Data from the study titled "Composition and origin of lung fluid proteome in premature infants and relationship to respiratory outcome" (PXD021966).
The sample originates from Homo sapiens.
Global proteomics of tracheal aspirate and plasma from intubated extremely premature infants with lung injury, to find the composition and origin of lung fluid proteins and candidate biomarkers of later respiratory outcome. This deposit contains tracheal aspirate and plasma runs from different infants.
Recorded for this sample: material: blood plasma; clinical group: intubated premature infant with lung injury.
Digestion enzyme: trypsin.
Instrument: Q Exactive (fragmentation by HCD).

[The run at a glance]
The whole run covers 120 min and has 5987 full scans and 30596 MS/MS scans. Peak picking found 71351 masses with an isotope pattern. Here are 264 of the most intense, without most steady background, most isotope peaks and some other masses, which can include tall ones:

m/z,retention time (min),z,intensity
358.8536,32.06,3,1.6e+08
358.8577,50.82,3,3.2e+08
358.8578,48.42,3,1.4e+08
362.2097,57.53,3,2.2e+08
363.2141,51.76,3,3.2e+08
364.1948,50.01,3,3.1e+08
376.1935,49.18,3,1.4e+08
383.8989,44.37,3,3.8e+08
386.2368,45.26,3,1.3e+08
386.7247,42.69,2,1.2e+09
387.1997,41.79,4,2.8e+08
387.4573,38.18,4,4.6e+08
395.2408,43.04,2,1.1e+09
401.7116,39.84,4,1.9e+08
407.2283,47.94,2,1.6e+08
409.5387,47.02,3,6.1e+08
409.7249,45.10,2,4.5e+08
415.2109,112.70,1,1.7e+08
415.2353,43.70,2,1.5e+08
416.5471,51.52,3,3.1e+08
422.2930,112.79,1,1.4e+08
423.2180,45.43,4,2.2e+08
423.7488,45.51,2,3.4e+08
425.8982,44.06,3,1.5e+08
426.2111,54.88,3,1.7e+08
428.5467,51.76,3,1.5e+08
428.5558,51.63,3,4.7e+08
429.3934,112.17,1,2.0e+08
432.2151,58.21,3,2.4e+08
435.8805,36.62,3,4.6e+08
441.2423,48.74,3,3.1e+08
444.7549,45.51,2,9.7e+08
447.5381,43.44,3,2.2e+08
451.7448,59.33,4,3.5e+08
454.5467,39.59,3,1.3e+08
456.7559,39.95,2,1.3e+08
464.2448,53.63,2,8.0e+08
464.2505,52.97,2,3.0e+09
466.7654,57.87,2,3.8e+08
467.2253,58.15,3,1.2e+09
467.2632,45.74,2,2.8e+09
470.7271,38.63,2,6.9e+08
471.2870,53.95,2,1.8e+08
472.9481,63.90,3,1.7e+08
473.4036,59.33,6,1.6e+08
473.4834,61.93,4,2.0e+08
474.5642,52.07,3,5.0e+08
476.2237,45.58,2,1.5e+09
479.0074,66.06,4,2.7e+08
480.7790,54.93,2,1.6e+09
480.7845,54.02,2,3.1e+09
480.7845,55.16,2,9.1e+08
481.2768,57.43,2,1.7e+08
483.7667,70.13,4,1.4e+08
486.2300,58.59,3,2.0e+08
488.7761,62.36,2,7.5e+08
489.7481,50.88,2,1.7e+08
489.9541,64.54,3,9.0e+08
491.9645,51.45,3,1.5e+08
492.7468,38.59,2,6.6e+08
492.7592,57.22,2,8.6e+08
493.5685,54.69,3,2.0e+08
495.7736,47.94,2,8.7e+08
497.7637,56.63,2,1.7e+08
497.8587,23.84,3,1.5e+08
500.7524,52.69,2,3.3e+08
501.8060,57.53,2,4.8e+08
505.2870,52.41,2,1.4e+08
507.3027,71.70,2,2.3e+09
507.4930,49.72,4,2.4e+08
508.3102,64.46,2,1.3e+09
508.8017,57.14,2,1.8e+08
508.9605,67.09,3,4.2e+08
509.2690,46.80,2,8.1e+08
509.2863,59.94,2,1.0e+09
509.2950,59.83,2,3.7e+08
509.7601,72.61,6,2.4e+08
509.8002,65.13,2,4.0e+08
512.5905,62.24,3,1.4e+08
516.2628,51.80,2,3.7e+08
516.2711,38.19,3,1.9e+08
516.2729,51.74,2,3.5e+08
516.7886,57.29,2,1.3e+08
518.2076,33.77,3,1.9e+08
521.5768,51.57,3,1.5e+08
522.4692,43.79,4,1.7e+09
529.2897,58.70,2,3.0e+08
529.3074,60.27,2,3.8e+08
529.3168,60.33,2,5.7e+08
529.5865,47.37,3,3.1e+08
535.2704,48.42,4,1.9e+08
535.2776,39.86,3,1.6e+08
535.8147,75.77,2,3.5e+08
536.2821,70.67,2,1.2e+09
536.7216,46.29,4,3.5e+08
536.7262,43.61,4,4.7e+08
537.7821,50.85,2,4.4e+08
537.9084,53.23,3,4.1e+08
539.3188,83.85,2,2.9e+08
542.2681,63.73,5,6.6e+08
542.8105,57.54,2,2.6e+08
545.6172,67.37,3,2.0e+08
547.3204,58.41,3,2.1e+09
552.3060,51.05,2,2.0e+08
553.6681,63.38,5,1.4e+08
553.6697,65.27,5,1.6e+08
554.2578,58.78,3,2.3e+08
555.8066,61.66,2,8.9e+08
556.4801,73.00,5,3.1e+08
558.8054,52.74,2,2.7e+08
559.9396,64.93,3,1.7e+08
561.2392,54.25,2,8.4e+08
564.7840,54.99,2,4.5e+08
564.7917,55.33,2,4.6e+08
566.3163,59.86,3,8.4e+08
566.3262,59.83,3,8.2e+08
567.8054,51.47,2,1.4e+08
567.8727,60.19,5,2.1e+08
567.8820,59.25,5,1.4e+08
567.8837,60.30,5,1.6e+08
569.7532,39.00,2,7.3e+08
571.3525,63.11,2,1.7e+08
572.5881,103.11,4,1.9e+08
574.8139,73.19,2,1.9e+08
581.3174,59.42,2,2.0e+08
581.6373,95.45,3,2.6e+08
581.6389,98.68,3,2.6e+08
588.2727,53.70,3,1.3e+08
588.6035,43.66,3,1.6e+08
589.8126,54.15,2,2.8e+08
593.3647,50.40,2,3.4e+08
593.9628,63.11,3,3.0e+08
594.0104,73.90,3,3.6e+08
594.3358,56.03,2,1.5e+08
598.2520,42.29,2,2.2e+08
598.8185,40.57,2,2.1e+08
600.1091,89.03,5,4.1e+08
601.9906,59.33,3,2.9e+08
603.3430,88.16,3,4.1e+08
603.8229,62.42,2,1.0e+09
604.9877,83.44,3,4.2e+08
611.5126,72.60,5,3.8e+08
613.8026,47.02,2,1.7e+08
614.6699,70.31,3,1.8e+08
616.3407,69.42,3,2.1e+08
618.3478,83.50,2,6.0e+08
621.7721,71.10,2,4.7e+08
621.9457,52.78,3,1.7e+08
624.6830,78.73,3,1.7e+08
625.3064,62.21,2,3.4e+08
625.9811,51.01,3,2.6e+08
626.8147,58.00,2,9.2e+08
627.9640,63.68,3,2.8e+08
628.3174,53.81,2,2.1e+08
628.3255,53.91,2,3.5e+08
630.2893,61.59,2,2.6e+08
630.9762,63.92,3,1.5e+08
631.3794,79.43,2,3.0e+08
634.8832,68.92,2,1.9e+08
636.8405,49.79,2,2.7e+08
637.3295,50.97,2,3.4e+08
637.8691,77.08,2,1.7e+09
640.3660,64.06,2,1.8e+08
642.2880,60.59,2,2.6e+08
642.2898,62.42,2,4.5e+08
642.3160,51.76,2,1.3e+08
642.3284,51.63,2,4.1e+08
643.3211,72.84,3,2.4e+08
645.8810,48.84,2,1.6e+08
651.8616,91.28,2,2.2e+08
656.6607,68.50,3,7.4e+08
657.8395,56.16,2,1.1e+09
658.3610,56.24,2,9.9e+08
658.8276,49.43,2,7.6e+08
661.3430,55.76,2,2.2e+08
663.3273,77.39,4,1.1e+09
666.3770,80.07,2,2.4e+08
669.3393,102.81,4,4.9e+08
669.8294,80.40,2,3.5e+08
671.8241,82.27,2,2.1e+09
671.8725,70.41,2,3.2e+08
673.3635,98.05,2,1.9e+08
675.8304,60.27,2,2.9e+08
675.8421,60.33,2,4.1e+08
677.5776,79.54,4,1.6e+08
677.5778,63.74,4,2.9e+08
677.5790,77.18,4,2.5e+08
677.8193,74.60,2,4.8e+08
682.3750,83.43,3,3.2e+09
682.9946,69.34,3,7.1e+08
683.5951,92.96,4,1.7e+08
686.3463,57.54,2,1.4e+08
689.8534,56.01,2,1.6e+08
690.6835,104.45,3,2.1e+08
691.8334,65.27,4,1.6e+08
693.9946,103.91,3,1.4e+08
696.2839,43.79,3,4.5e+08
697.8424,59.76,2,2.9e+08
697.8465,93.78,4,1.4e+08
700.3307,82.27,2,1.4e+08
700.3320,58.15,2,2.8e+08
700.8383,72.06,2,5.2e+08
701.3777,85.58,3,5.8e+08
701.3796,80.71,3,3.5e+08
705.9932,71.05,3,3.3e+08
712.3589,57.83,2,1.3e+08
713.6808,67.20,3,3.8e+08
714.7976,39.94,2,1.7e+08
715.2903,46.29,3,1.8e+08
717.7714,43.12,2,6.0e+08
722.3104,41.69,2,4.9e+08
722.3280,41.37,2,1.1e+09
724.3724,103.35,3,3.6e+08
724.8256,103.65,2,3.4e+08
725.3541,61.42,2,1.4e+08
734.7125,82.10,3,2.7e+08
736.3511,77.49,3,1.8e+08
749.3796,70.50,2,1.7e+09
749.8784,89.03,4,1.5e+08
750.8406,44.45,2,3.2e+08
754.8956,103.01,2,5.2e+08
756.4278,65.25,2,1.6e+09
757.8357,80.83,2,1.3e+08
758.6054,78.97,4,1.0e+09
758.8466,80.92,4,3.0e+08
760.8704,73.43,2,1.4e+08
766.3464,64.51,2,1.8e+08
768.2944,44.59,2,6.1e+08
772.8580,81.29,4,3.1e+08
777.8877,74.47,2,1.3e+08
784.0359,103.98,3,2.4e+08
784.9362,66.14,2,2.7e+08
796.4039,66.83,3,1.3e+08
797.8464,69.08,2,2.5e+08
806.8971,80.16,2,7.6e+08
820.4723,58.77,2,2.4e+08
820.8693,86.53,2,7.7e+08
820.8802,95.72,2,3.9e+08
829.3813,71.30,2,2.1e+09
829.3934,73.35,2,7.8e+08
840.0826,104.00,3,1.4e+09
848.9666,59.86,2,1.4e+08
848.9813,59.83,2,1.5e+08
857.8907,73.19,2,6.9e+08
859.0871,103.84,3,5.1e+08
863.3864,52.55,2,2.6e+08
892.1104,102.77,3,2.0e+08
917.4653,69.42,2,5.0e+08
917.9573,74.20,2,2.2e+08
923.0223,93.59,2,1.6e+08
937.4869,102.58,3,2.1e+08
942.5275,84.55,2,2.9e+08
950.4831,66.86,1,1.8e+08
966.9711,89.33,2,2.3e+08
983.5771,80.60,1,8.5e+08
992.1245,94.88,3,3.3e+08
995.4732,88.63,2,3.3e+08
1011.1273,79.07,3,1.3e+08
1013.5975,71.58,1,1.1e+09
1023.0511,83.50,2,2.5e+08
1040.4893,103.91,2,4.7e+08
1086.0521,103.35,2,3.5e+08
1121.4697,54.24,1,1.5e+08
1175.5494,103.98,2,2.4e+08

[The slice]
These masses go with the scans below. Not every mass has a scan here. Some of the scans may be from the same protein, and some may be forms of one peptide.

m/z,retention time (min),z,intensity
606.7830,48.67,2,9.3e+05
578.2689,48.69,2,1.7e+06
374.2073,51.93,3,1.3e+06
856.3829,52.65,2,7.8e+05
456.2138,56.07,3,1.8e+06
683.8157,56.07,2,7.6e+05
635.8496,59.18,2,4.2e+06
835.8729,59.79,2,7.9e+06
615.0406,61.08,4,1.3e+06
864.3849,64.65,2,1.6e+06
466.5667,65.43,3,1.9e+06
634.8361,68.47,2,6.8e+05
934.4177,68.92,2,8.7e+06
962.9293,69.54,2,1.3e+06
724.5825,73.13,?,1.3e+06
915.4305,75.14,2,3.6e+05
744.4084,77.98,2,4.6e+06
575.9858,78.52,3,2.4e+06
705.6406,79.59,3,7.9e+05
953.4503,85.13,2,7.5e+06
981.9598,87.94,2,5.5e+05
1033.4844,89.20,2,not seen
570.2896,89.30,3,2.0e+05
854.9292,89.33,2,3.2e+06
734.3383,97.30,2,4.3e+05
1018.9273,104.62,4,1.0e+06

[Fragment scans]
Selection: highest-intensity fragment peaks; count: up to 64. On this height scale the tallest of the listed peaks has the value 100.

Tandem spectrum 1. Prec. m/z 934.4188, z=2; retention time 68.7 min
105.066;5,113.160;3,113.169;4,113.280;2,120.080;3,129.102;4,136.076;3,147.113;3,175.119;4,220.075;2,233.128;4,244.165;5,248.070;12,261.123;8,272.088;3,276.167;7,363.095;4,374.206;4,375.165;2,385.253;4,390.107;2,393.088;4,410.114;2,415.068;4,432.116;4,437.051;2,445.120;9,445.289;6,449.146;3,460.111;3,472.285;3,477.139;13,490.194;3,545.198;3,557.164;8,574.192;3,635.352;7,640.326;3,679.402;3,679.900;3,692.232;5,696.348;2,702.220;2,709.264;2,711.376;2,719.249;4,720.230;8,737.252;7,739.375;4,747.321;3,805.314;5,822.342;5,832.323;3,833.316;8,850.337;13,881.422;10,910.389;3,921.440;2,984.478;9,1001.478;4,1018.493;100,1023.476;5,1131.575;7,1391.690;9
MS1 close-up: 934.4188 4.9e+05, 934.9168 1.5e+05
Annotation:
m/z 136.076: imm Y
m/z 175.119: y1
m/z 220.075: a2
m/z 233.128: internal PY-28
m/z 248.070: b2
m/z 261.123: internal PY
m/z 363.095: b3
m/z 374.206: internal PYI
m/z 375.165: internal NPY
m/z 385.253: y3
m/z 390.107: internal C[Carbamidomethyl]DN
m/z 449.146: a4
m/z 460.111: b4-17
m/z 472.285: y4
m/z 477.139: b4
m/z 490.194: internal DNPY
m/z 557.164: b5-17
m/z 574.192: b5
m/z 635.352: y5
m/z 696.348: y12^2
m/z 709.264: a6
m/z 719.249: b6-18
m/z 720.230: b6-17
m/z 737.252: b6
m/z 822.342: a7
m/z 832.323: b7-18
m/z 833.316: b7-17
m/z 850.337: b7
m/z 921.440: y8
m/z 1018.493: y9
m/z 1131.575: y10
m/z 1391.690: y12
Top hit: SC[Carbamidomethyl]DNPYIPNGDYSPLR (prob. 99%)
Source protein: Complement factor H (CFH, P08603)

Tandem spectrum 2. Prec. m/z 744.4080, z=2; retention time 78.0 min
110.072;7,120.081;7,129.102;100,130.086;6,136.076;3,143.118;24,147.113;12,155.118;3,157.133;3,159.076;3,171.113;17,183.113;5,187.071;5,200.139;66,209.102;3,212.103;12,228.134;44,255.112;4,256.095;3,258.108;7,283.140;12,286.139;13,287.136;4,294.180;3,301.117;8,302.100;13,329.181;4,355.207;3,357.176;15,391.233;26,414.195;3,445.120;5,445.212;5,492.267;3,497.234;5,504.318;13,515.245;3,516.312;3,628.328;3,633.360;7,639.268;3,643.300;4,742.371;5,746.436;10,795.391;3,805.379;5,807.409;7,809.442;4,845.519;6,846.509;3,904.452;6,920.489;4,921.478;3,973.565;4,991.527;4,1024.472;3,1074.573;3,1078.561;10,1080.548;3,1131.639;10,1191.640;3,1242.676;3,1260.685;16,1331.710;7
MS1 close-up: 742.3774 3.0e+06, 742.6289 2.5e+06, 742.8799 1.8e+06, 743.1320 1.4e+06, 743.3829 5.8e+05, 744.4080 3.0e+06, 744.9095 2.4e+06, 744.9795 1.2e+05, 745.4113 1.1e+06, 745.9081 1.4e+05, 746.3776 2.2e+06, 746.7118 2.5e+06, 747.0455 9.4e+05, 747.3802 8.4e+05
Annotation:
m/z 120.081: imm F
m/z 129.102: a1
m/z 130.086: y1-17
m/z 147.113: y1
m/z 159.076: internal GT
m/z 187.071: internal EG
m/z 200.139: a2
m/z 228.134: b2
m/z 258.108: internal AEG
m/z 287.136: internal GTQ
m/z 294.180: y2
m/z 329.181: a3
m/z 357.176: b3
m/z 391.233: y3
m/z 414.195: b4
m/z 497.234: b5-18
m/z 504.318: y4
m/z 515.245: b5
m/z 633.360: y5
m/z 643.300: b6
m/z 742.371: b7
m/z 746.436: y6
m/z 845.519: y7
m/z 973.565: y8
m/z 1080.548: b10-17
m/z 1131.639: y10
m/z 1242.676: y11-18
m/z 1260.685: y11
m/z 1331.710: y12
Top hit: [Carbamidomethyl]-VAEGTQVLELPFK (prob. 85%); something else (prob. 15%)
Source protein: Antithrombin-III (SERPINC1, P01008)

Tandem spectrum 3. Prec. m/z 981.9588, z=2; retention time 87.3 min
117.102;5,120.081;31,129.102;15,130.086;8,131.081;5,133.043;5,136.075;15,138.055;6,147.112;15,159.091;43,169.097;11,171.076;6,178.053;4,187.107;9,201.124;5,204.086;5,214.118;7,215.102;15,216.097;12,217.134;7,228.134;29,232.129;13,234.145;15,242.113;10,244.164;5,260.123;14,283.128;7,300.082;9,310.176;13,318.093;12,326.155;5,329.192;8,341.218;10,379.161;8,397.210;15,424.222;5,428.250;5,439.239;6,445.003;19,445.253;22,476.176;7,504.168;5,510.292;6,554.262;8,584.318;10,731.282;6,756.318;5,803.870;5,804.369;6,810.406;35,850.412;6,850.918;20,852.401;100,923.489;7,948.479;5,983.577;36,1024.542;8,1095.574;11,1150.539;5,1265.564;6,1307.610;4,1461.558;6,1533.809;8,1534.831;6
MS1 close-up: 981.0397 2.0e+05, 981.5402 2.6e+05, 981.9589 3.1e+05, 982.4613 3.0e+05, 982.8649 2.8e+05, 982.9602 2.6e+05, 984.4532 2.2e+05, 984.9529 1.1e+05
Annotation:
m/z 120.081: imm F
m/z 129.102: y1-18
m/z 130.086: y1-17
m/z 131.081: a1
m/z 136.075: imm Y
m/z 147.112: y1
m/z 232.129: a2
m/z 234.145: y2
m/z 242.113: b2-18
m/z 260.123: b2
m/z 300.082: internal DSD-18
m/z 318.093: internal DSD
m/z 326.155: internal PPM
m/z 397.210: y3
m/z 424.222: internal FLY
m/z 439.239: internal PPML
m/z 510.292: y4
m/z 554.262: internal PPMLD
m/z 803.870: y14^2
m/z 804.369: y14^2 iso1
m/z 852.401: y15^2
m/z 948.479: y8
m/z 1150.539: y10
m/z 1265.564: y11
Top hit: [Carbamidomethyl]-TTPPMLDSDGSFFLYSK (prob. 70%); something else (prob. 30%)
Source protein: Immunoglobulin heavy constant gamma 2 (IGHG2, P01859) (or a close relative), if the peptide is right

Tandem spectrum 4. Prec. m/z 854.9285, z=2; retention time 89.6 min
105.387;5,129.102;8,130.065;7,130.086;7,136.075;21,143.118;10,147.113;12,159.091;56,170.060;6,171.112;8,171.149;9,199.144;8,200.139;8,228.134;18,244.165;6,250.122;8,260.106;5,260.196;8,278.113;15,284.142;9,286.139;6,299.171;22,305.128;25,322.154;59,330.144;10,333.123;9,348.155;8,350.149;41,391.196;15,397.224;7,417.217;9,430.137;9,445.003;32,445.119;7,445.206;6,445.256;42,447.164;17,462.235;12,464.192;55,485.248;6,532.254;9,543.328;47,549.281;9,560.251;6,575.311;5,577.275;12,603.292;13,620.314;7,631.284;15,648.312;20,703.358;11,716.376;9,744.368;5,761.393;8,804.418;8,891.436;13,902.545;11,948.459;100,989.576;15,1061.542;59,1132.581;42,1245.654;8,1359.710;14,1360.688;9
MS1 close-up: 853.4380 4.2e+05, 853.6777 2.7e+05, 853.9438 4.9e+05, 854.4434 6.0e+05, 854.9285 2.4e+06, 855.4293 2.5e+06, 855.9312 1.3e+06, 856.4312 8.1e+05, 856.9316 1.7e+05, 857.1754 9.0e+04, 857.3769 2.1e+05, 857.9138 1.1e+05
Annotation:
m/z 129.102: y1-18
m/z 130.086: y1-17
m/z 136.075: imm Y
m/z 143.118: internal IG-28
m/z 147.113: y1
m/z 159.091: imm W
m/z 171.112: internal IG
m/z 200.139: internal NL-28
m/z 228.134: internal NL
m/z 260.196: y2
m/z 278.113: internal YN
m/z 299.171: internal NLA
m/z 322.154: a2
m/z 350.149: b2
m/z 391.196: internal YNL
m/z 397.224: internal PWL
m/z 447.164: b3-17
m/z 462.235: internal YNLA
m/z 464.192: b3
m/z 543.328: y4
m/z 549.281: a4
m/z 560.251: b4-17
m/z 577.275: b4
m/z 620.314: a5
m/z 631.284: b5-17
m/z 648.312: b5
m/z 703.358: y5
m/z 744.368: b6-17
m/z 761.393: b6
m/z 891.436: y7
m/z 948.459: y8
m/z 1061.542: y9
m/z 1132.581: y10
m/z 1245.654: y11
m/z 1359.710: y12
Top hit: WYNLAIGSTC[Carbamidomethyl]PWLK (prob. 99%)
Source protein: Protein AMBP (AMBP, P02760)

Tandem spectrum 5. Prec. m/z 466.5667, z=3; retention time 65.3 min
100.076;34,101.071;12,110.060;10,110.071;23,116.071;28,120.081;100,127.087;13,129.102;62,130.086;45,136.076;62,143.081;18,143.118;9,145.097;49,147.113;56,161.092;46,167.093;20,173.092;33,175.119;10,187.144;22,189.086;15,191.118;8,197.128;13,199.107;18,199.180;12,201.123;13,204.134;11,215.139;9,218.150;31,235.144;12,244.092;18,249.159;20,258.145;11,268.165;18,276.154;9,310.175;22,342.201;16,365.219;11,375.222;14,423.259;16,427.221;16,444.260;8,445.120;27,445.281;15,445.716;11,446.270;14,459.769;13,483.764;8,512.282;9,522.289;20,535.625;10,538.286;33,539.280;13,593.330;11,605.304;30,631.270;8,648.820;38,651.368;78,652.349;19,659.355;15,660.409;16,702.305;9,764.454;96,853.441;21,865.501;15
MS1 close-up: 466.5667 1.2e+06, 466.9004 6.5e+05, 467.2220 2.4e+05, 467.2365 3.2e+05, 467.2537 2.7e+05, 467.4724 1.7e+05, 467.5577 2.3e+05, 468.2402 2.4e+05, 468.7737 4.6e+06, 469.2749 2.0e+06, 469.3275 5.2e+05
Annotation:
m/z 101.071: imm Q
m/z 110.071: imm H
m/z 120.081: imm F
m/z 129.102: y1-18
m/z 130.086: y1-17
m/z 147.113: y1
m/z 161.092: a2
m/z 189.086: b2
m/z 201.123: y2-17
m/z 218.150: y2
m/z 365.219: y3
m/z 427.221: y6^2
m/z 483.764: y7^2
m/z 512.282: y4
m/z 539.280: y8-17^2
m/z 605.304: y9^2
m/z 648.820: y10^2
m/z 659.355: y5
m/z 853.441: y6
Top hit: TSDQIH[Carbamidomethyl]FFFAK (prob. 90%)
Source protein: Antithrombin-III (SERPINC1, P01008)

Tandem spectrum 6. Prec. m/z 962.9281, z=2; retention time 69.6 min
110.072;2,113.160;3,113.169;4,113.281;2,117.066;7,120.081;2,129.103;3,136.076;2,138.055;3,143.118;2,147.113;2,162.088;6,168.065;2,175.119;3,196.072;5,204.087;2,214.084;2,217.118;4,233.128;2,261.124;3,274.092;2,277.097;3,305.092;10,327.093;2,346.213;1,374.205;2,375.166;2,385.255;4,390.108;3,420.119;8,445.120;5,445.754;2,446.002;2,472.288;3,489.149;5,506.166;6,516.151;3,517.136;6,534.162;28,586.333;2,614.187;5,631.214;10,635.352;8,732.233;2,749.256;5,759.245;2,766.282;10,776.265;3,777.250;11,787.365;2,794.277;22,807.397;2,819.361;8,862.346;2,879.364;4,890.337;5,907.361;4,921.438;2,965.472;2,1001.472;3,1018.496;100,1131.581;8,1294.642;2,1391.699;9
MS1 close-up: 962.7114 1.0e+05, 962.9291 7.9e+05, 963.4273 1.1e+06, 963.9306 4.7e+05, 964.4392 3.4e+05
Compared with scan 1, this peptide measures about 57.02 Da heavier. Recurring here: scan 1's y1, y3, y4, y5, y8, y9, y10 and y12. Moved by the same mass: scan 1's b2 to 305.092, b3 to 420.119, b4 to 534.162, b5 to 631.214, b6 to 794.277.
Annotation:
m/z 117.066: a1
m/z 136.076: imm Y
m/z 175.119: y1
m/z 233.128: internal PY-28
m/z 261.124: internal PY
m/z 277.097: a2
m/z 305.092: b2
m/z 374.205: internal PYI
m/z 375.166: internal NPY
m/z 385.255: y3
m/z 390.108: internal C[Carbamidomethyl]DN
m/z 420.119: b3
m/z 472.288: y4
m/z 506.166: a4
m/z 516.151: b4-18
m/z 517.136: b4-17
m/z 534.162: b4
m/z 614.187: b5-17
m/z 631.214: b5
m/z 635.352: y5
m/z 766.282: a6
m/z 776.265: b6-18
m/z 777.250: b6-17
m/z 794.277: b6
m/z 807.397: y7
m/z 879.364: a7
m/z 890.337: b7-17
m/z 907.361: b7
m/z 921.438: y8
m/z 1001.472: y9-17
m/z 1018.496: y9
m/z 1131.581: y10
m/z 1294.642: y11
m/z 1391.699: y12
Top hit: [Carbamidomethyl]-SC[Carbamidomethyl]DNPYIPNGDYSPLR (prob. 85%); something else (prob. 15%)
Source protein: Complement factor H (CFH, P08603)

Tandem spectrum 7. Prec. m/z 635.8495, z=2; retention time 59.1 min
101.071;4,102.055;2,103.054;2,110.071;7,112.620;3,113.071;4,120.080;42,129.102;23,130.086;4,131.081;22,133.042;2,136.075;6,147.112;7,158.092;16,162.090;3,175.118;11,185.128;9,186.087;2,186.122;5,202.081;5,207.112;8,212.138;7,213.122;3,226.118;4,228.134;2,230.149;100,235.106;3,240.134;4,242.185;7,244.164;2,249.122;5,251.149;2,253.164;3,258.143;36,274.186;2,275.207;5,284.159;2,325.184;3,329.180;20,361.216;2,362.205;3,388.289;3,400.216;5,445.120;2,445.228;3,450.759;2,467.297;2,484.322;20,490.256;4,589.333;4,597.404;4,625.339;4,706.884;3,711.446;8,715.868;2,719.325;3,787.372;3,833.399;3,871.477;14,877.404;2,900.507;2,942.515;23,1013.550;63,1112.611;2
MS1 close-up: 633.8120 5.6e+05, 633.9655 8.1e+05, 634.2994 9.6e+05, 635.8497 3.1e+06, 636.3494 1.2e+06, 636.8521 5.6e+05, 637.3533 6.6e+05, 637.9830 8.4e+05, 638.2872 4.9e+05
Annotation:
m/z 131.081: a1
m/z 133.042: imm C(cam)
m/z 158.092: y1-17
m/z 175.118: y1
m/z 228.134: internal NL
m/z 230.149: a2
m/z 240.134: b2-18
m/z 258.143: b2
m/z 274.186: y2
m/z 325.184: internal NLP
m/z 329.180: b3
m/z 400.216: b4
m/z 467.297: y4-17
m/z 484.322: y4
m/z 597.404: y5
m/z 711.446: y6
m/z 787.372: b7
m/z 871.477: y7
m/z 942.515: y8
m/z 1013.550: y9
m/z 1112.611: y10
Top hit: [Carbamidomethyl]-TVAAC[Carbamidomethyl]NLPIVR (prob. 75%); something else (prob. 25%)
Source protein: Protein AMBP (AMBP, P02760), if the peptide is right

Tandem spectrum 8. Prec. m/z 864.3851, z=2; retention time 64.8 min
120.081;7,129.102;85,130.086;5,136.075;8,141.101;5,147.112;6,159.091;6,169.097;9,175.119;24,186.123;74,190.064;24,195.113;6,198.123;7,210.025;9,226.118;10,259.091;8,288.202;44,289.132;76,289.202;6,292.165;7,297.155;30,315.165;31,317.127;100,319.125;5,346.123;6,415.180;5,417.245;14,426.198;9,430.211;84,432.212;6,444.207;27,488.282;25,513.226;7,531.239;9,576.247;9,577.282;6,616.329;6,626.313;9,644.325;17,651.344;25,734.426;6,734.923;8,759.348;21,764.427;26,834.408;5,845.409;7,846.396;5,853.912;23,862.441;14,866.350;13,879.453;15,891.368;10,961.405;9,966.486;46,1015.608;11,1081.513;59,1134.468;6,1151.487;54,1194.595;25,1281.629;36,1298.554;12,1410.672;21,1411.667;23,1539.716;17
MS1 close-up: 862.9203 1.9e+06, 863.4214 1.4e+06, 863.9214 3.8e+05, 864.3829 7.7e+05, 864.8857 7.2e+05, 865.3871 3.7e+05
Annotation:
m/z 120.081: imm F
m/z 129.102: y1-18
m/z 130.086: y1-17
m/z 136.075: imm Y
m/z 147.112: y1
m/z 190.064: a1
m/z 289.132: a2
m/z 317.127: b2
m/z 430.211: b3
m/z 576.247: y11^2
m/z 577.282: b4
m/z 891.368: y9
m/z 1134.468: y11-17
m/z 1151.487: y11
m/z 1298.554: y12
Top hit: [Carbamidomethyl]-C[Carbamidomethyl]VLFPYGGC[Carbamidomethyl]QGNGNK (prob. 35%); something else (prob. 65%)
Source protein: Protein AMBP (AMBP, P02760), if the peptide is right

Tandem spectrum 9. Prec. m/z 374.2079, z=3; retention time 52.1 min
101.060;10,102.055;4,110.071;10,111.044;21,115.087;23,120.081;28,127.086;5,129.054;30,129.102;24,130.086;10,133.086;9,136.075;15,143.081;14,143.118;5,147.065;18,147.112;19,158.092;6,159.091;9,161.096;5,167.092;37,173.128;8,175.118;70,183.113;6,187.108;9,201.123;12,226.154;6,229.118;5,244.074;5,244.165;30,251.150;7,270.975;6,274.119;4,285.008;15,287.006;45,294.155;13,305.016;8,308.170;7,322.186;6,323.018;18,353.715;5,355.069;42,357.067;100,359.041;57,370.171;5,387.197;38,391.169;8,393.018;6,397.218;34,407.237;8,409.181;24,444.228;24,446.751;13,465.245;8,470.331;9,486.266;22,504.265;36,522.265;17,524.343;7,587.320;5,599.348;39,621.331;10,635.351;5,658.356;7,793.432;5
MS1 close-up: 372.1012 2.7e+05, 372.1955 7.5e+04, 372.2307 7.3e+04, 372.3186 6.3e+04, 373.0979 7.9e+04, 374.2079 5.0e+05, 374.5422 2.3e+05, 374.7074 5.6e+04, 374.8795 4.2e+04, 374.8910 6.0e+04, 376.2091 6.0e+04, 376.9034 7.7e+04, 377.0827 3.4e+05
Annotation:
m/z 110.071: imm H
m/z 158.092: y1-17
m/z 175.118: y1
m/z 201.123: a2
m/z 229.118: b2
m/z 370.171: y3-17
m/z 387.197: y3
m/z 397.218: y6^2
m/z 407.237: b7-18^2
m/z 409.181: internal DVH[Carbamidomethyl]
m/z 446.751: y7^2
m/z 486.266: y4
m/z 504.265: y8^2
m/z 522.265: b4
m/z 599.348: y5
m/z 635.351: b5
m/z 793.432: y6
Top hit: IDVH[Carbamidomethyl]LVPDR (prob. 90%)
Source protein: Complement factor H (CFH, P08603)

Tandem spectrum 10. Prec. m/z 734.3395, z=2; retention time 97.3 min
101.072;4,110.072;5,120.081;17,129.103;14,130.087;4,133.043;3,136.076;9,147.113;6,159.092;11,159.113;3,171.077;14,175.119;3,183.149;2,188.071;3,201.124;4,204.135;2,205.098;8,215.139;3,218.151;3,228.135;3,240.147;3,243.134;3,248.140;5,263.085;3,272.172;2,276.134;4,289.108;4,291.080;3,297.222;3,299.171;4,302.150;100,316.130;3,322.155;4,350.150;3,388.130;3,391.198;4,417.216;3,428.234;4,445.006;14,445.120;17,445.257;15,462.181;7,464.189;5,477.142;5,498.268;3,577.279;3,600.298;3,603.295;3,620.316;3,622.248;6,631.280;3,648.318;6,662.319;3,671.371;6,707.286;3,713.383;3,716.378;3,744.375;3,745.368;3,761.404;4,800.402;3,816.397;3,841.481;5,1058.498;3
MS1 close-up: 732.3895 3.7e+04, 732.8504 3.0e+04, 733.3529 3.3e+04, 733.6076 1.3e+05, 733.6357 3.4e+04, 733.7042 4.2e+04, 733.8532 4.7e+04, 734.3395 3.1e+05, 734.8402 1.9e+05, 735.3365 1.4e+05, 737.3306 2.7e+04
Compared with scan 4, the neutral mass is about 241.18 Da lighter. Shared peaks include that scan's b2, b3, b4, b5 and b6. Shifted by that mass: that scan's y4 to 302.150 (y2 here), y5 to 462.181 (y3 here), y8 to 707.286 (y6 here).
Annotation:
m/z 133.043: imm C(cam)
m/z 136.076: imm Y
m/z 159.092: imm W
m/z 205.098: y1
m/z 228.135: internal NL
m/z 299.171: internal NLA
m/z 302.150: y2
m/z 322.155: a2
m/z 350.150: b2
m/z 391.198: internal YNL
m/z 462.181: y3
m/z 464.189: b3
m/z 577.279: b4
m/z 620.316: a5
m/z 631.280: b5-17
m/z 648.318: b5
m/z 707.286: y6
m/z 744.375: b6-17
m/z 761.404: b6
m/z 800.402: b7-18
Top hit: WYNLAIGSTC[Carbamidomethyl]PW (prob. 99%)
Source protein: Protein AMBP (AMBP, P02760)

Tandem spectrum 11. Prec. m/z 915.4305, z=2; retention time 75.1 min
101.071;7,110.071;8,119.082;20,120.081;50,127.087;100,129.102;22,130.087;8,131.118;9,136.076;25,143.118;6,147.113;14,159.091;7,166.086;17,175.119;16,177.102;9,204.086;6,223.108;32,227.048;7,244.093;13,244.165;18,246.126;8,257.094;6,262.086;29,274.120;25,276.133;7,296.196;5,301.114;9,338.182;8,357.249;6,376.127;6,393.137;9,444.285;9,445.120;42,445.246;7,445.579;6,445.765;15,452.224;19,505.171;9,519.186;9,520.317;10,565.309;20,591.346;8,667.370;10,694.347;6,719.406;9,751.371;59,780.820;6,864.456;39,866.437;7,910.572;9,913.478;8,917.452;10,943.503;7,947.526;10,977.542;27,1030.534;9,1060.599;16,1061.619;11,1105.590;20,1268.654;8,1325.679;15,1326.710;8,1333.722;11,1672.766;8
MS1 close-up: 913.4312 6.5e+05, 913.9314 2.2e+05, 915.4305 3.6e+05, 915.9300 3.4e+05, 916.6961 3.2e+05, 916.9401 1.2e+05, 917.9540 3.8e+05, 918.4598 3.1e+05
Annotation:
m/z 101.071: imm Q
m/z 136.076: imm Y
m/z 175.119: y1
m/z 262.086: b2
m/z 301.114: internal NEG
m/z 338.182: y2
m/z 376.127: b3
m/z 452.224: y3
m/z 505.171: b4
m/z 565.309: y4
m/z 694.347: y5
m/z 751.371: y6
m/z 864.456: y7
m/z 977.542: y8
m/z 1105.590: y9
m/z 1268.654: y10
m/z 1325.679: y11
Top hit: TC[Carbamidomethyl]NEGYQLLGEINYR (prob. 99%)
Source protein: Complement factor H (CFH, P08603)

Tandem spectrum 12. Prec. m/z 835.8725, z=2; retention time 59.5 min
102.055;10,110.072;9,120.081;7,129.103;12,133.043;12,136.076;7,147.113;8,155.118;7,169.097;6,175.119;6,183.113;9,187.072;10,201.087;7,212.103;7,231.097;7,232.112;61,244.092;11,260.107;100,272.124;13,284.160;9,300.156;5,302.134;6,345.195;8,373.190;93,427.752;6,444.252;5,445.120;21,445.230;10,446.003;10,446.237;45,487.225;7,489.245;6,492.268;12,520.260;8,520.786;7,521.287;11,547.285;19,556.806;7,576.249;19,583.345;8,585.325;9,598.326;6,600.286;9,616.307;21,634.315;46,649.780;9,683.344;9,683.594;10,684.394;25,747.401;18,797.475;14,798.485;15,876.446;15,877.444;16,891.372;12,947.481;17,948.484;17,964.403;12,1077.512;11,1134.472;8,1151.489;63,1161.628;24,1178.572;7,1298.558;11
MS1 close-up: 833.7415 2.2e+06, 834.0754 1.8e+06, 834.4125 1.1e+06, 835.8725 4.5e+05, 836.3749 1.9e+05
Annotation:
m/z 120.081: imm F
m/z 129.103: y1-18
m/z 133.043: a1
m/z 136.076: imm Y
m/z 147.113: y1
m/z 232.112: a2
m/z 260.107: b2
m/z 345.195: a3
m/z 373.190: b3
m/z 489.245: y5
m/z 520.260: b4
m/z 576.249: y11^2
m/z 649.780: y12^2
m/z 891.372: y9
m/z 1134.472: y11-17
m/z 1151.489: y11
m/z 1298.558: y12
Top hit: C[Carbamidomethyl]VLFPYGGC[Carbamidomethyl]QGNGNK (prob. 90%)
Source protein: Protein AMBP (AMBP, P02760)

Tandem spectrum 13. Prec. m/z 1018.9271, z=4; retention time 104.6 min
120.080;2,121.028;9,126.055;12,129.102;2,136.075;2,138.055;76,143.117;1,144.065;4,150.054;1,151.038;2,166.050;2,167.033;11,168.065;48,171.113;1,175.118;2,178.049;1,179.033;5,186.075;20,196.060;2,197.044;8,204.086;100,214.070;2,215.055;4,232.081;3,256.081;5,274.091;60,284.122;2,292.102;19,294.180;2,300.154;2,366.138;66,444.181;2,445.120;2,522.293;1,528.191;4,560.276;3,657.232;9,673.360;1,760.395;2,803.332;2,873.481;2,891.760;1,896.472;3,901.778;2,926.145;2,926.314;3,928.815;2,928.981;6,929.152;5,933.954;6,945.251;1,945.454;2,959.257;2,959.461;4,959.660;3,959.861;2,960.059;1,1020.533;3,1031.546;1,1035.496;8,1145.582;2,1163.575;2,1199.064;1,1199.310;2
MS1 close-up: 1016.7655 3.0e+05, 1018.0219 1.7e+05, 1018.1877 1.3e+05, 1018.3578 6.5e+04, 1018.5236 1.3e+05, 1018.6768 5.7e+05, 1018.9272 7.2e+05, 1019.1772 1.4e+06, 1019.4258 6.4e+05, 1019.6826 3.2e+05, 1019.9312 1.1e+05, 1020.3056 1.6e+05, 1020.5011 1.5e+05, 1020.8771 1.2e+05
Annotation:
m/z 120.080: imm F
m/z 129.102: y1-18
m/z 138.055: oxonium HexNAc fragment
m/z 143.117: a2
m/z 144.065: oxonium HexNAc fragment
m/z 168.065: oxonium HexNAc-2H2O
m/z 171.113: b2
m/z 186.075: oxonium HexNAc-H2O
m/z 204.086: oxonium HexNAc
m/z 274.091: oxonium NeuAc-H2O
m/z 292.102: oxonium NeuAc
m/z 294.180: y2
m/z 366.138: oxonium HexHexNAc
m/z 522.293: y4
m/z 528.191: oxonium Hex2HexNAc
m/z 657.232: oxonium HexHexNAcNeuAc
m/z 933.954: Y0^2
m/z 1035.496: Y1^2
Top hit: LGAC[Carbamidomethyl]N[Glycan:HexNAc4Hex5NeuAc2]DTLQQLMEVFK as its M+1 isotope (prob. 90%)
Source protein: Antithrombin-III (SERPINC1, P01008)

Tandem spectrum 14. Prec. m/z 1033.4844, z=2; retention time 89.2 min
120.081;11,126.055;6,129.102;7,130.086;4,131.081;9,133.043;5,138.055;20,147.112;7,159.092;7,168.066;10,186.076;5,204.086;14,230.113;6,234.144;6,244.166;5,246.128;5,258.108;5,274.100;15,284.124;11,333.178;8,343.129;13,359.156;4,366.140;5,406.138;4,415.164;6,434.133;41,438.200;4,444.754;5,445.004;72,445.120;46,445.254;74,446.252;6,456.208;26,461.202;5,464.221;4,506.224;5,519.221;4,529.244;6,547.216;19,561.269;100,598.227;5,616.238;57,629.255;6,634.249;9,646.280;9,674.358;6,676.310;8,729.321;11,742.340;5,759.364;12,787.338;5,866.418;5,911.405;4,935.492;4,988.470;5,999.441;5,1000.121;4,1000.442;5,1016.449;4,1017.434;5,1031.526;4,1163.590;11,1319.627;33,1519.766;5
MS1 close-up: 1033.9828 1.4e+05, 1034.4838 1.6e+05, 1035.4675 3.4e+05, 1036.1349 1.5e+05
Annotation:
m/z 120.081: imm F
m/z 129.102: y1-18
m/z 130.086: y1-17
m/z 131.081: a1
m/z 133.043: imm C(cam)
m/z 147.112: y1
m/z 274.100: b2
m/z 333.178: y3
m/z 406.138: a3
m/z 415.164: internal PMGE
m/z 434.133: b3
m/z 461.202: internal PSFE
m/z 464.221: y4
m/z 519.221: a4
m/z 547.216: b4
m/z 561.269: y5
m/z 616.238: b5-18
m/z 634.249: b5
m/z 646.280: internal PSFENA
m/z 674.358: y6
m/z 729.321: b6-18
m/z 988.470: y9
m/z 1319.627: y12
m/z 1519.766: y14
Top hit: [Carbamidomethyl]-TDC[Carbamidomethyl]LSLPSFENAIPMGEK (prob. 70%); something else (prob. 30%)
Source protein: Complement factor H (CFH, P08603), if the peptide is right

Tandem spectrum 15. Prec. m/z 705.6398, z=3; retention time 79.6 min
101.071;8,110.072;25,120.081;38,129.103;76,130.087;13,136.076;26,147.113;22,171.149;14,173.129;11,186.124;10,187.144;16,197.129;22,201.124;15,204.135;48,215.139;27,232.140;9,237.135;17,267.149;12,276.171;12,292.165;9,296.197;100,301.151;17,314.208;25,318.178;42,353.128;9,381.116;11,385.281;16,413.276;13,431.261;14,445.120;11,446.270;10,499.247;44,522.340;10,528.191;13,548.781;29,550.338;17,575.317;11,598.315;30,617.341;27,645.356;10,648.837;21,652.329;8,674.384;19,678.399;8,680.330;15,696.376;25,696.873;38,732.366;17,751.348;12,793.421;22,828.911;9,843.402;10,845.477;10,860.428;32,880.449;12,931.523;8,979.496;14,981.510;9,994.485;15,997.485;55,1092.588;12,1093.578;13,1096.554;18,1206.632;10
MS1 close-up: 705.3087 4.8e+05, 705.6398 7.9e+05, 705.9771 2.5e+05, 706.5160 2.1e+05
Annotation: nothing assigned
Top hit: no confident match

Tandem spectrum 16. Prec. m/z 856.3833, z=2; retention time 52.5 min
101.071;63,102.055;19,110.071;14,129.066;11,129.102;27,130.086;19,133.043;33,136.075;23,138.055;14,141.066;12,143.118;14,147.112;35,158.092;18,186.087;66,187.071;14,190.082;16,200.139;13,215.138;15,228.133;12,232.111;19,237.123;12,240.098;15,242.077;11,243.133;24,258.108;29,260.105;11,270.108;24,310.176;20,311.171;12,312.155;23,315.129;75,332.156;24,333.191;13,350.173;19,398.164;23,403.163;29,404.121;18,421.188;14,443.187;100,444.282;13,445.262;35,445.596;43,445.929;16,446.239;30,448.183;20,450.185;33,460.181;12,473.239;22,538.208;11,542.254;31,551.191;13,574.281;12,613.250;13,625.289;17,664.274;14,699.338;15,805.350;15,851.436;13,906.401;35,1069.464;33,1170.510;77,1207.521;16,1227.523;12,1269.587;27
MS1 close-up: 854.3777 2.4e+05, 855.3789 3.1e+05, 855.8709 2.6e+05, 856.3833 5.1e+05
Annotation:
m/z 101.071: a1
m/z 102.055: imm E
m/z 129.066: b1
m/z 129.102: y1-18
m/z 130.086: y1-17
m/z 133.043: imm C(cam)
m/z 136.075: imm Y
m/z 147.112: y1
m/z 158.092: a2
m/z 186.087: b2
m/z 187.071: internal GE
m/z 200.139: internal QV-28
m/z 228.133: internal QV
m/z 240.098: internal EQ-18
m/z 258.108: internal EQ
m/z 310.176: y2
m/z 315.129: b3
m/z 443.187: b4
m/z 473.239: y3
m/z 542.254: b5
m/z 574.281: y4
m/z 625.289: b6-18
m/z 805.350: y6
m/z 906.401: y7
m/z 1069.464: y8
m/z 1170.510: y9
m/z 1269.587: y10
Top hit: [Carbamidomethyl]-AGEQVTYTC[Carbamidomethyl]ATYYK (prob. 90%)
Source protein: Complement factor H (CFH, P08603)

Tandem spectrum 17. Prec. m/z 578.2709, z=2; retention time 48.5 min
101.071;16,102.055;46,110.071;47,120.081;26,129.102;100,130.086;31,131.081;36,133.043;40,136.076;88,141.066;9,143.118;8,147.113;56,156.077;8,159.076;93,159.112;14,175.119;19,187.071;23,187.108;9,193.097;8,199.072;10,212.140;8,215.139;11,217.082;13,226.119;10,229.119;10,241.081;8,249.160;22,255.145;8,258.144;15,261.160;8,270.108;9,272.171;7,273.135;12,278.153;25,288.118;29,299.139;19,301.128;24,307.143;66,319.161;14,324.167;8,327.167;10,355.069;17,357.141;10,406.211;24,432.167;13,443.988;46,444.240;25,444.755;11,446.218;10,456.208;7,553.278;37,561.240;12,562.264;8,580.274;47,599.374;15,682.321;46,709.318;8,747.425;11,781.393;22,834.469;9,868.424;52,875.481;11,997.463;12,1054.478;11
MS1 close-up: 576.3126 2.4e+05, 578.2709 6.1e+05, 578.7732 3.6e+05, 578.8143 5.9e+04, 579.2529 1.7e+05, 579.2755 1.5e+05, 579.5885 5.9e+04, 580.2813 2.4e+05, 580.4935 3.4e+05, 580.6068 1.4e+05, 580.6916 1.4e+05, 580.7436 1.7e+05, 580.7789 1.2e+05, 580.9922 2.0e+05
Annotation:
m/z 102.055: imm E
m/z 120.081: imm F
m/z 129.102: y1-18
m/z 130.086: y1-17
m/z 131.081: a2
m/z 133.043: imm C(cam)
m/z 141.066: b2-18
m/z 147.113: y1
m/z 159.076: b2
m/z 270.108: b3-18
m/z 288.118: b3
m/z 307.143: y2
m/z 357.141: b4-18
m/z 406.211: y3
m/z 456.208: b5-18
m/z 553.278: y4
m/z 682.321: y5
m/z 781.393: y6
m/z 868.424: y7
m/z 997.463: y8
m/z 1054.478: y9
Top hit: TGESVEFVC[Carbamidomethyl]K (prob. 99%)
Source protein: Complement factor H (CFH, P08603)

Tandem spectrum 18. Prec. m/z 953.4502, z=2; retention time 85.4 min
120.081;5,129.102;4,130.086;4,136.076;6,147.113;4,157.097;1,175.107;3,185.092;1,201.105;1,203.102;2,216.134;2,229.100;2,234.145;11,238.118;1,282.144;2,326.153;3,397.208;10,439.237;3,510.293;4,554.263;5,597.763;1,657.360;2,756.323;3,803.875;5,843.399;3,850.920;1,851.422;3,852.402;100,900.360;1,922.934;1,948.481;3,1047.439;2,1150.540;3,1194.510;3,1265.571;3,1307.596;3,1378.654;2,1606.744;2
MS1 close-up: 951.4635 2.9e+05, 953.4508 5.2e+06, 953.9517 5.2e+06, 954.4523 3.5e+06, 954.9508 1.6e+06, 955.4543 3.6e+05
Annotation:
m/z 120.081: imm F
m/z 129.102: y1-18
m/z 130.086: y1-17
m/z 136.076: imm Y
m/z 147.113: y1
m/z 175.107: a2
m/z 185.092: b2-18
m/z 201.105: internal PM-28
m/z 203.102: b2
m/z 216.134: y2-18
m/z 229.100: internal PM
m/z 234.145: y2
m/z 282.144: b3-18
m/z 326.153: internal PPM
m/z 397.208: b4
m/z 439.237: internal PPML
m/z 510.293: y4
m/z 554.263: internal PPMLD
m/z 657.360: y5
m/z 803.875: y14^2
m/z 852.402: y15^2
m/z 948.481: y8
m/z 1150.540: y10
m/z 1265.571: y11
m/z 1378.654: y12
m/z 1606.744: y14
Top hit: TTPPMLDSDGSFFLYSK (prob. 99%)
Source protein: Immunoglobulin heavy constant gamma 2 (IGHG2, P01859) (or a close relative)

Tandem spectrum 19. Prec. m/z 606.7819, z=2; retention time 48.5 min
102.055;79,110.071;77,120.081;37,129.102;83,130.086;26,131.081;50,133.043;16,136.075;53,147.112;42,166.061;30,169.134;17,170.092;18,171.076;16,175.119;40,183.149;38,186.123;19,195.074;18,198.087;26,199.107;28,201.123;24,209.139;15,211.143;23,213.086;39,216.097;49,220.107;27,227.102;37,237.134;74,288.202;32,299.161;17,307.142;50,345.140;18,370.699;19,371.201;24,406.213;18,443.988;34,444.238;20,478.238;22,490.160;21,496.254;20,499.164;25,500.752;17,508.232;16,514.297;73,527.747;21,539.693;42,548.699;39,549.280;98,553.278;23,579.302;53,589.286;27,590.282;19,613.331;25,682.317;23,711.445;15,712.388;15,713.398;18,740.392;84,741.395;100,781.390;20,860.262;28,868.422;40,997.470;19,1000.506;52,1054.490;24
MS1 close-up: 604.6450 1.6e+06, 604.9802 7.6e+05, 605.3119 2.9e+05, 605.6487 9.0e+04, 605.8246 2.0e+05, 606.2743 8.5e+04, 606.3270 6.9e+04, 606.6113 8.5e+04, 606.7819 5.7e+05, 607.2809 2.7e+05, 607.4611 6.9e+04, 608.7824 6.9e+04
Relative to scan 17, this peptide measures about 57.02 Da heavier. Shared peaks include scan 17's y2, y3, y4, y5, y6, y7, y8 and y9. Shifted by that mass: scan 17's b2 to 216.097, b3 to 345.140.
Annotation:
m/z 102.055: imm E
m/z 120.081: imm F
m/z 129.102: y1-18
m/z 130.086: y1-17
m/z 131.081: a1
m/z 133.043: imm C(cam)
m/z 147.112: y1
m/z 198.087: b2-18
m/z 216.097: b2
m/z 307.142: y2
m/z 345.140: b3
m/z 406.213: y3
m/z 527.747: y9^2
m/z 553.278: y4
m/z 682.317: y5
m/z 781.390: y6
m/z 868.422: y7
m/z 997.470: y8
m/z 1054.490: y9
Top hit: [Carbamidomethyl]-TGESVEFVC[Carbamidomethyl]K (prob. 80%); something else (prob. 20%)
Source protein: Complement factor H (CFH, P08603), if the peptide is right

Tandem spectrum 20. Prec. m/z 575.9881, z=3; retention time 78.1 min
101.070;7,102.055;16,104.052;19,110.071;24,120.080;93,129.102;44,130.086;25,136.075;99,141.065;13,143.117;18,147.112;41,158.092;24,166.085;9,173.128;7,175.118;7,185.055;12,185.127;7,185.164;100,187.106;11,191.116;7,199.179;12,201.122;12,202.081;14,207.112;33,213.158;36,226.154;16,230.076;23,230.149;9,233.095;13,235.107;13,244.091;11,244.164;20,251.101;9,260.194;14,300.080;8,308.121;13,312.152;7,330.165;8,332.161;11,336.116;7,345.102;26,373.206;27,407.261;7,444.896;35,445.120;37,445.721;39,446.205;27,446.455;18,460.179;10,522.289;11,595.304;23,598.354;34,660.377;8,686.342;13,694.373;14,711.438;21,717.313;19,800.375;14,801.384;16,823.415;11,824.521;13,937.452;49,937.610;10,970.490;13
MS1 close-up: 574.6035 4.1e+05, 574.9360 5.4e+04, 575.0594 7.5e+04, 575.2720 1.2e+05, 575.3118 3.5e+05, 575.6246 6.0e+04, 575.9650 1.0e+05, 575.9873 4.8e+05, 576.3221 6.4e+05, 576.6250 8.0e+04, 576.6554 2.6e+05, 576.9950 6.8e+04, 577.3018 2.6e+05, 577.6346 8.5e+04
Annotation:
m/z 102.055: imm E
m/z 104.052: imm M
m/z 129.102: y1-18
m/z 130.086: y1-17
m/z 147.112: y1
m/z 187.106: y3^2
m/z 202.081: a2
m/z 230.076: b2
m/z 345.102: b3
m/z 373.206: y3
m/z 598.354: y5
m/z 711.438: y6
m/z 824.521: y7
m/z 937.610: y8
Top hit: [Carbamidomethyl]-GDDITMVLILPKPEK (prob. 65%); something else (prob. 35%)
Source protein: Antithrombin-III (SERPINC1, P01008), if the peptide is right

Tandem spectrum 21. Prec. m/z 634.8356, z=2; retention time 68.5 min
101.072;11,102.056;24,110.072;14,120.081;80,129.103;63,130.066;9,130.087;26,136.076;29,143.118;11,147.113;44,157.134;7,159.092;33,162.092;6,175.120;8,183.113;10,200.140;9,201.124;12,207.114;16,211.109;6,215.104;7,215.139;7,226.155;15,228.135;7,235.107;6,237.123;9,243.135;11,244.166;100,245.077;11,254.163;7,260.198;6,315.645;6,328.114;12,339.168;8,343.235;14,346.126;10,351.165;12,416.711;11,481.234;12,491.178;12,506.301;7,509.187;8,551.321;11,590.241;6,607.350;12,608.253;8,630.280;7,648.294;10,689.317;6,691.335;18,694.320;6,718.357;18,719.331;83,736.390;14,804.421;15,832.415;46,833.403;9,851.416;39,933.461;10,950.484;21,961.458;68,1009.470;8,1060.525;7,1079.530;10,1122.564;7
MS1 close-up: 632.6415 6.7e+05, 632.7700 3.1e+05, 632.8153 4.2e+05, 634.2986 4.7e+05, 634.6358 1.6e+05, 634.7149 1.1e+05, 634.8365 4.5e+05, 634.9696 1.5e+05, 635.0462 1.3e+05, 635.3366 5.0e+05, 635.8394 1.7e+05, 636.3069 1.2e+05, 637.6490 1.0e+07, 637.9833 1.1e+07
Annotation:
m/z 102.056: imm E
m/z 120.081: imm F
m/z 129.103: y1-18
m/z 130.087: y1-17
m/z 147.113: y1
m/z 260.198: y2
m/z 351.165: b5-17^2
m/z 551.321: y5
m/z 718.357: b5
m/z 1009.470: b8
m/z 1122.564: b9
Top hit: [Carbamidomethyl]-FRIEDGFSLK (prob. 25%); FRIE[Carbamidomethyl]DGFSLK (prob. 5%); something else (prob. 70%)
Source protein: Antithrombin-III (SERPINC1, P01008), if the peptide is right

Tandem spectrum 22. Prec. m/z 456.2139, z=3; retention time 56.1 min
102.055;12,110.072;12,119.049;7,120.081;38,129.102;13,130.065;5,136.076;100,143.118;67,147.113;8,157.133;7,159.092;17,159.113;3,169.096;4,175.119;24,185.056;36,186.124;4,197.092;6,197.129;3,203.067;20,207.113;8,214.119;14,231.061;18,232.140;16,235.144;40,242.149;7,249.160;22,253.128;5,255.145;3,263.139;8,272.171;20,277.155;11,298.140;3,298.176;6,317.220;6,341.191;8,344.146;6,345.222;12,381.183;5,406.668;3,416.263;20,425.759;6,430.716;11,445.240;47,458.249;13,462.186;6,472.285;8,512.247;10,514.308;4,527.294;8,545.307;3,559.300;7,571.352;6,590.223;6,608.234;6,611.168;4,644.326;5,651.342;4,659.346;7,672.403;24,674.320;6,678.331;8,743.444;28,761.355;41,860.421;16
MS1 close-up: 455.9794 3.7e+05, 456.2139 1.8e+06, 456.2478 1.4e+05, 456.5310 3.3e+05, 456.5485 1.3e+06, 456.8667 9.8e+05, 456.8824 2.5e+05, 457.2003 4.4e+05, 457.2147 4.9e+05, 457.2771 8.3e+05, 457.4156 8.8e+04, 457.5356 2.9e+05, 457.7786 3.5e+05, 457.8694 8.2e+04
Annotation:
m/z 110.072: imm H
m/z 120.081: imm F
m/z 129.102: y1-18
m/z 136.076: imm Y
m/z 147.113: y1
m/z 203.067: a2
m/z 231.061: b2
m/z 341.191: y2
m/z 344.146: b3
m/z 381.183: y6^2
m/z 430.716: y7^2
m/z 512.247: y8^2
m/z 559.300: y4
m/z 674.320: y5
m/z 761.355: y6
m/z 860.421: y7
Top hit: DDLYVSDAFH[Carbamidomethyl]K (prob. 90%)
Source protein: Antithrombin-III (SERPINC1, P01008)

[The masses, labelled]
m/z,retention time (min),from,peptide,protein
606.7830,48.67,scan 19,[Carbamidomethyl]-TGESVEFVC[Carbamidomethyl]K (uncertain),"CFH, if the peptide is right"
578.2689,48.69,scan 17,TGESVEFVC[Carbamidomethyl]K,CFH
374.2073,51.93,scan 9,IDVH[Carbamidomethyl]LVPDR,CFH
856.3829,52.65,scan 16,[Carbamidomethyl]-AGEQVTYTC[Carbamidomethyl]ATYYK,CFH
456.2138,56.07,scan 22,DDLYVSDAFH[Carbamidomethyl]K,SERPINC1
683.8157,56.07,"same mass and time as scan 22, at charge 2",DDLYVSDAFH[Carbamidomethyl]K,SERPINC1
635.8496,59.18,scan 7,[Carbamidomethyl]-TVAAC[Carbamidomethyl]NLPIVR (uncertain),"AMBP, if the peptide is right"
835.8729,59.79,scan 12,C[Carbamidomethyl]VLFPYGGC[Carbamidomethyl]QGNGNK,AMBP
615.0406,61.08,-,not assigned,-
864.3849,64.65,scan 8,[Carbamidomethyl]-C[Carbamidomethyl]VLFPYGGC[Carbamidomethyl]QGNGNK (only a guess),"AMBP, if the peptide is right"
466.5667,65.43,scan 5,TSDQIH[Carbamidomethyl]FFFAK,SERPINC1
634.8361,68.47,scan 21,[Carbamidomethyl]-FRIEDGFSLK (only a guess),"SERPINC1, if the peptide is right"
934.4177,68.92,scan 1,SC[Carbamidomethyl]DNPYIPNGDYSPLR,CFH
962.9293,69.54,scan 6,[Carbamidomethyl]-SC[Carbamidomethyl]DNPYIPNGDYSPLR,CFH
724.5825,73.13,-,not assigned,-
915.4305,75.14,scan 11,TC[Carbamidomethyl]NEGYQLLGEINYR,CFH
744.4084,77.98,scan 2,[Carbamidomethyl]-VAEGTQVLELPFK,SERPINC1
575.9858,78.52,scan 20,[Carbamidomethyl]-GDDITMVLILPKPEK (uncertain),"SERPINC1, if the peptide is right"
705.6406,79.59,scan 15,not assigned,-
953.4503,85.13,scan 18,TTPPMLDSDGSFFLYSK,IGHG2 (or a close relative)
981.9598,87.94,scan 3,[Carbamidomethyl]-TTPPMLDSDGSFFLYSK (uncertain),"IGHG2 (or a close relative), if the peptide is right"
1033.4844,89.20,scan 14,[Carbamidomethyl]-TDC[Carbamidomethyl]LSLPSFENAIPMGEK (uncertain),"CFH, if the peptide is right"
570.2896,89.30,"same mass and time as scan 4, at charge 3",WYNLAIGSTC[Carbamidomethyl]PWLK,AMBP
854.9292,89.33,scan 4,WYNLAIGSTC[Carbamidomethyl]PWLK,AMBP
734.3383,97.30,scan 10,WYNLAIGSTC[Carbamidomethyl]PW,AMBP
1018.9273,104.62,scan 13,LGAC[Carbamidomethyl]N[Glycan:HexNAc4Hex5NeuAc2]DTLQQLMEVFK as its M+1 isotope,SERPINC1

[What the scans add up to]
- Scans 1, 6, 9, 11, 16 and 17: 5 peptides of Complement factor H (CFH, P08603). These scans cover residues 113-127, 266-281, 574-582, 1010-1023 and 1193-1202 of its 1231 residues. Scans 14 and 19 may belong here too.
- Scans 2, 5, 13 and 22: 4 peptides of Antithrombin-III (SERPINC1, P01008). These scans cover residues 124-139, 147-157, 295-307 and 392-402 of its 464 residues. Scans 20 and 21 may belong here too.
- Scans 4, 10 and 12: 3 peptides of Protein AMBP (AMBP, P02760). These scans cover residues 44-57 and 312-326 of its 352 residues. Scans 7 and 8 may belong here too.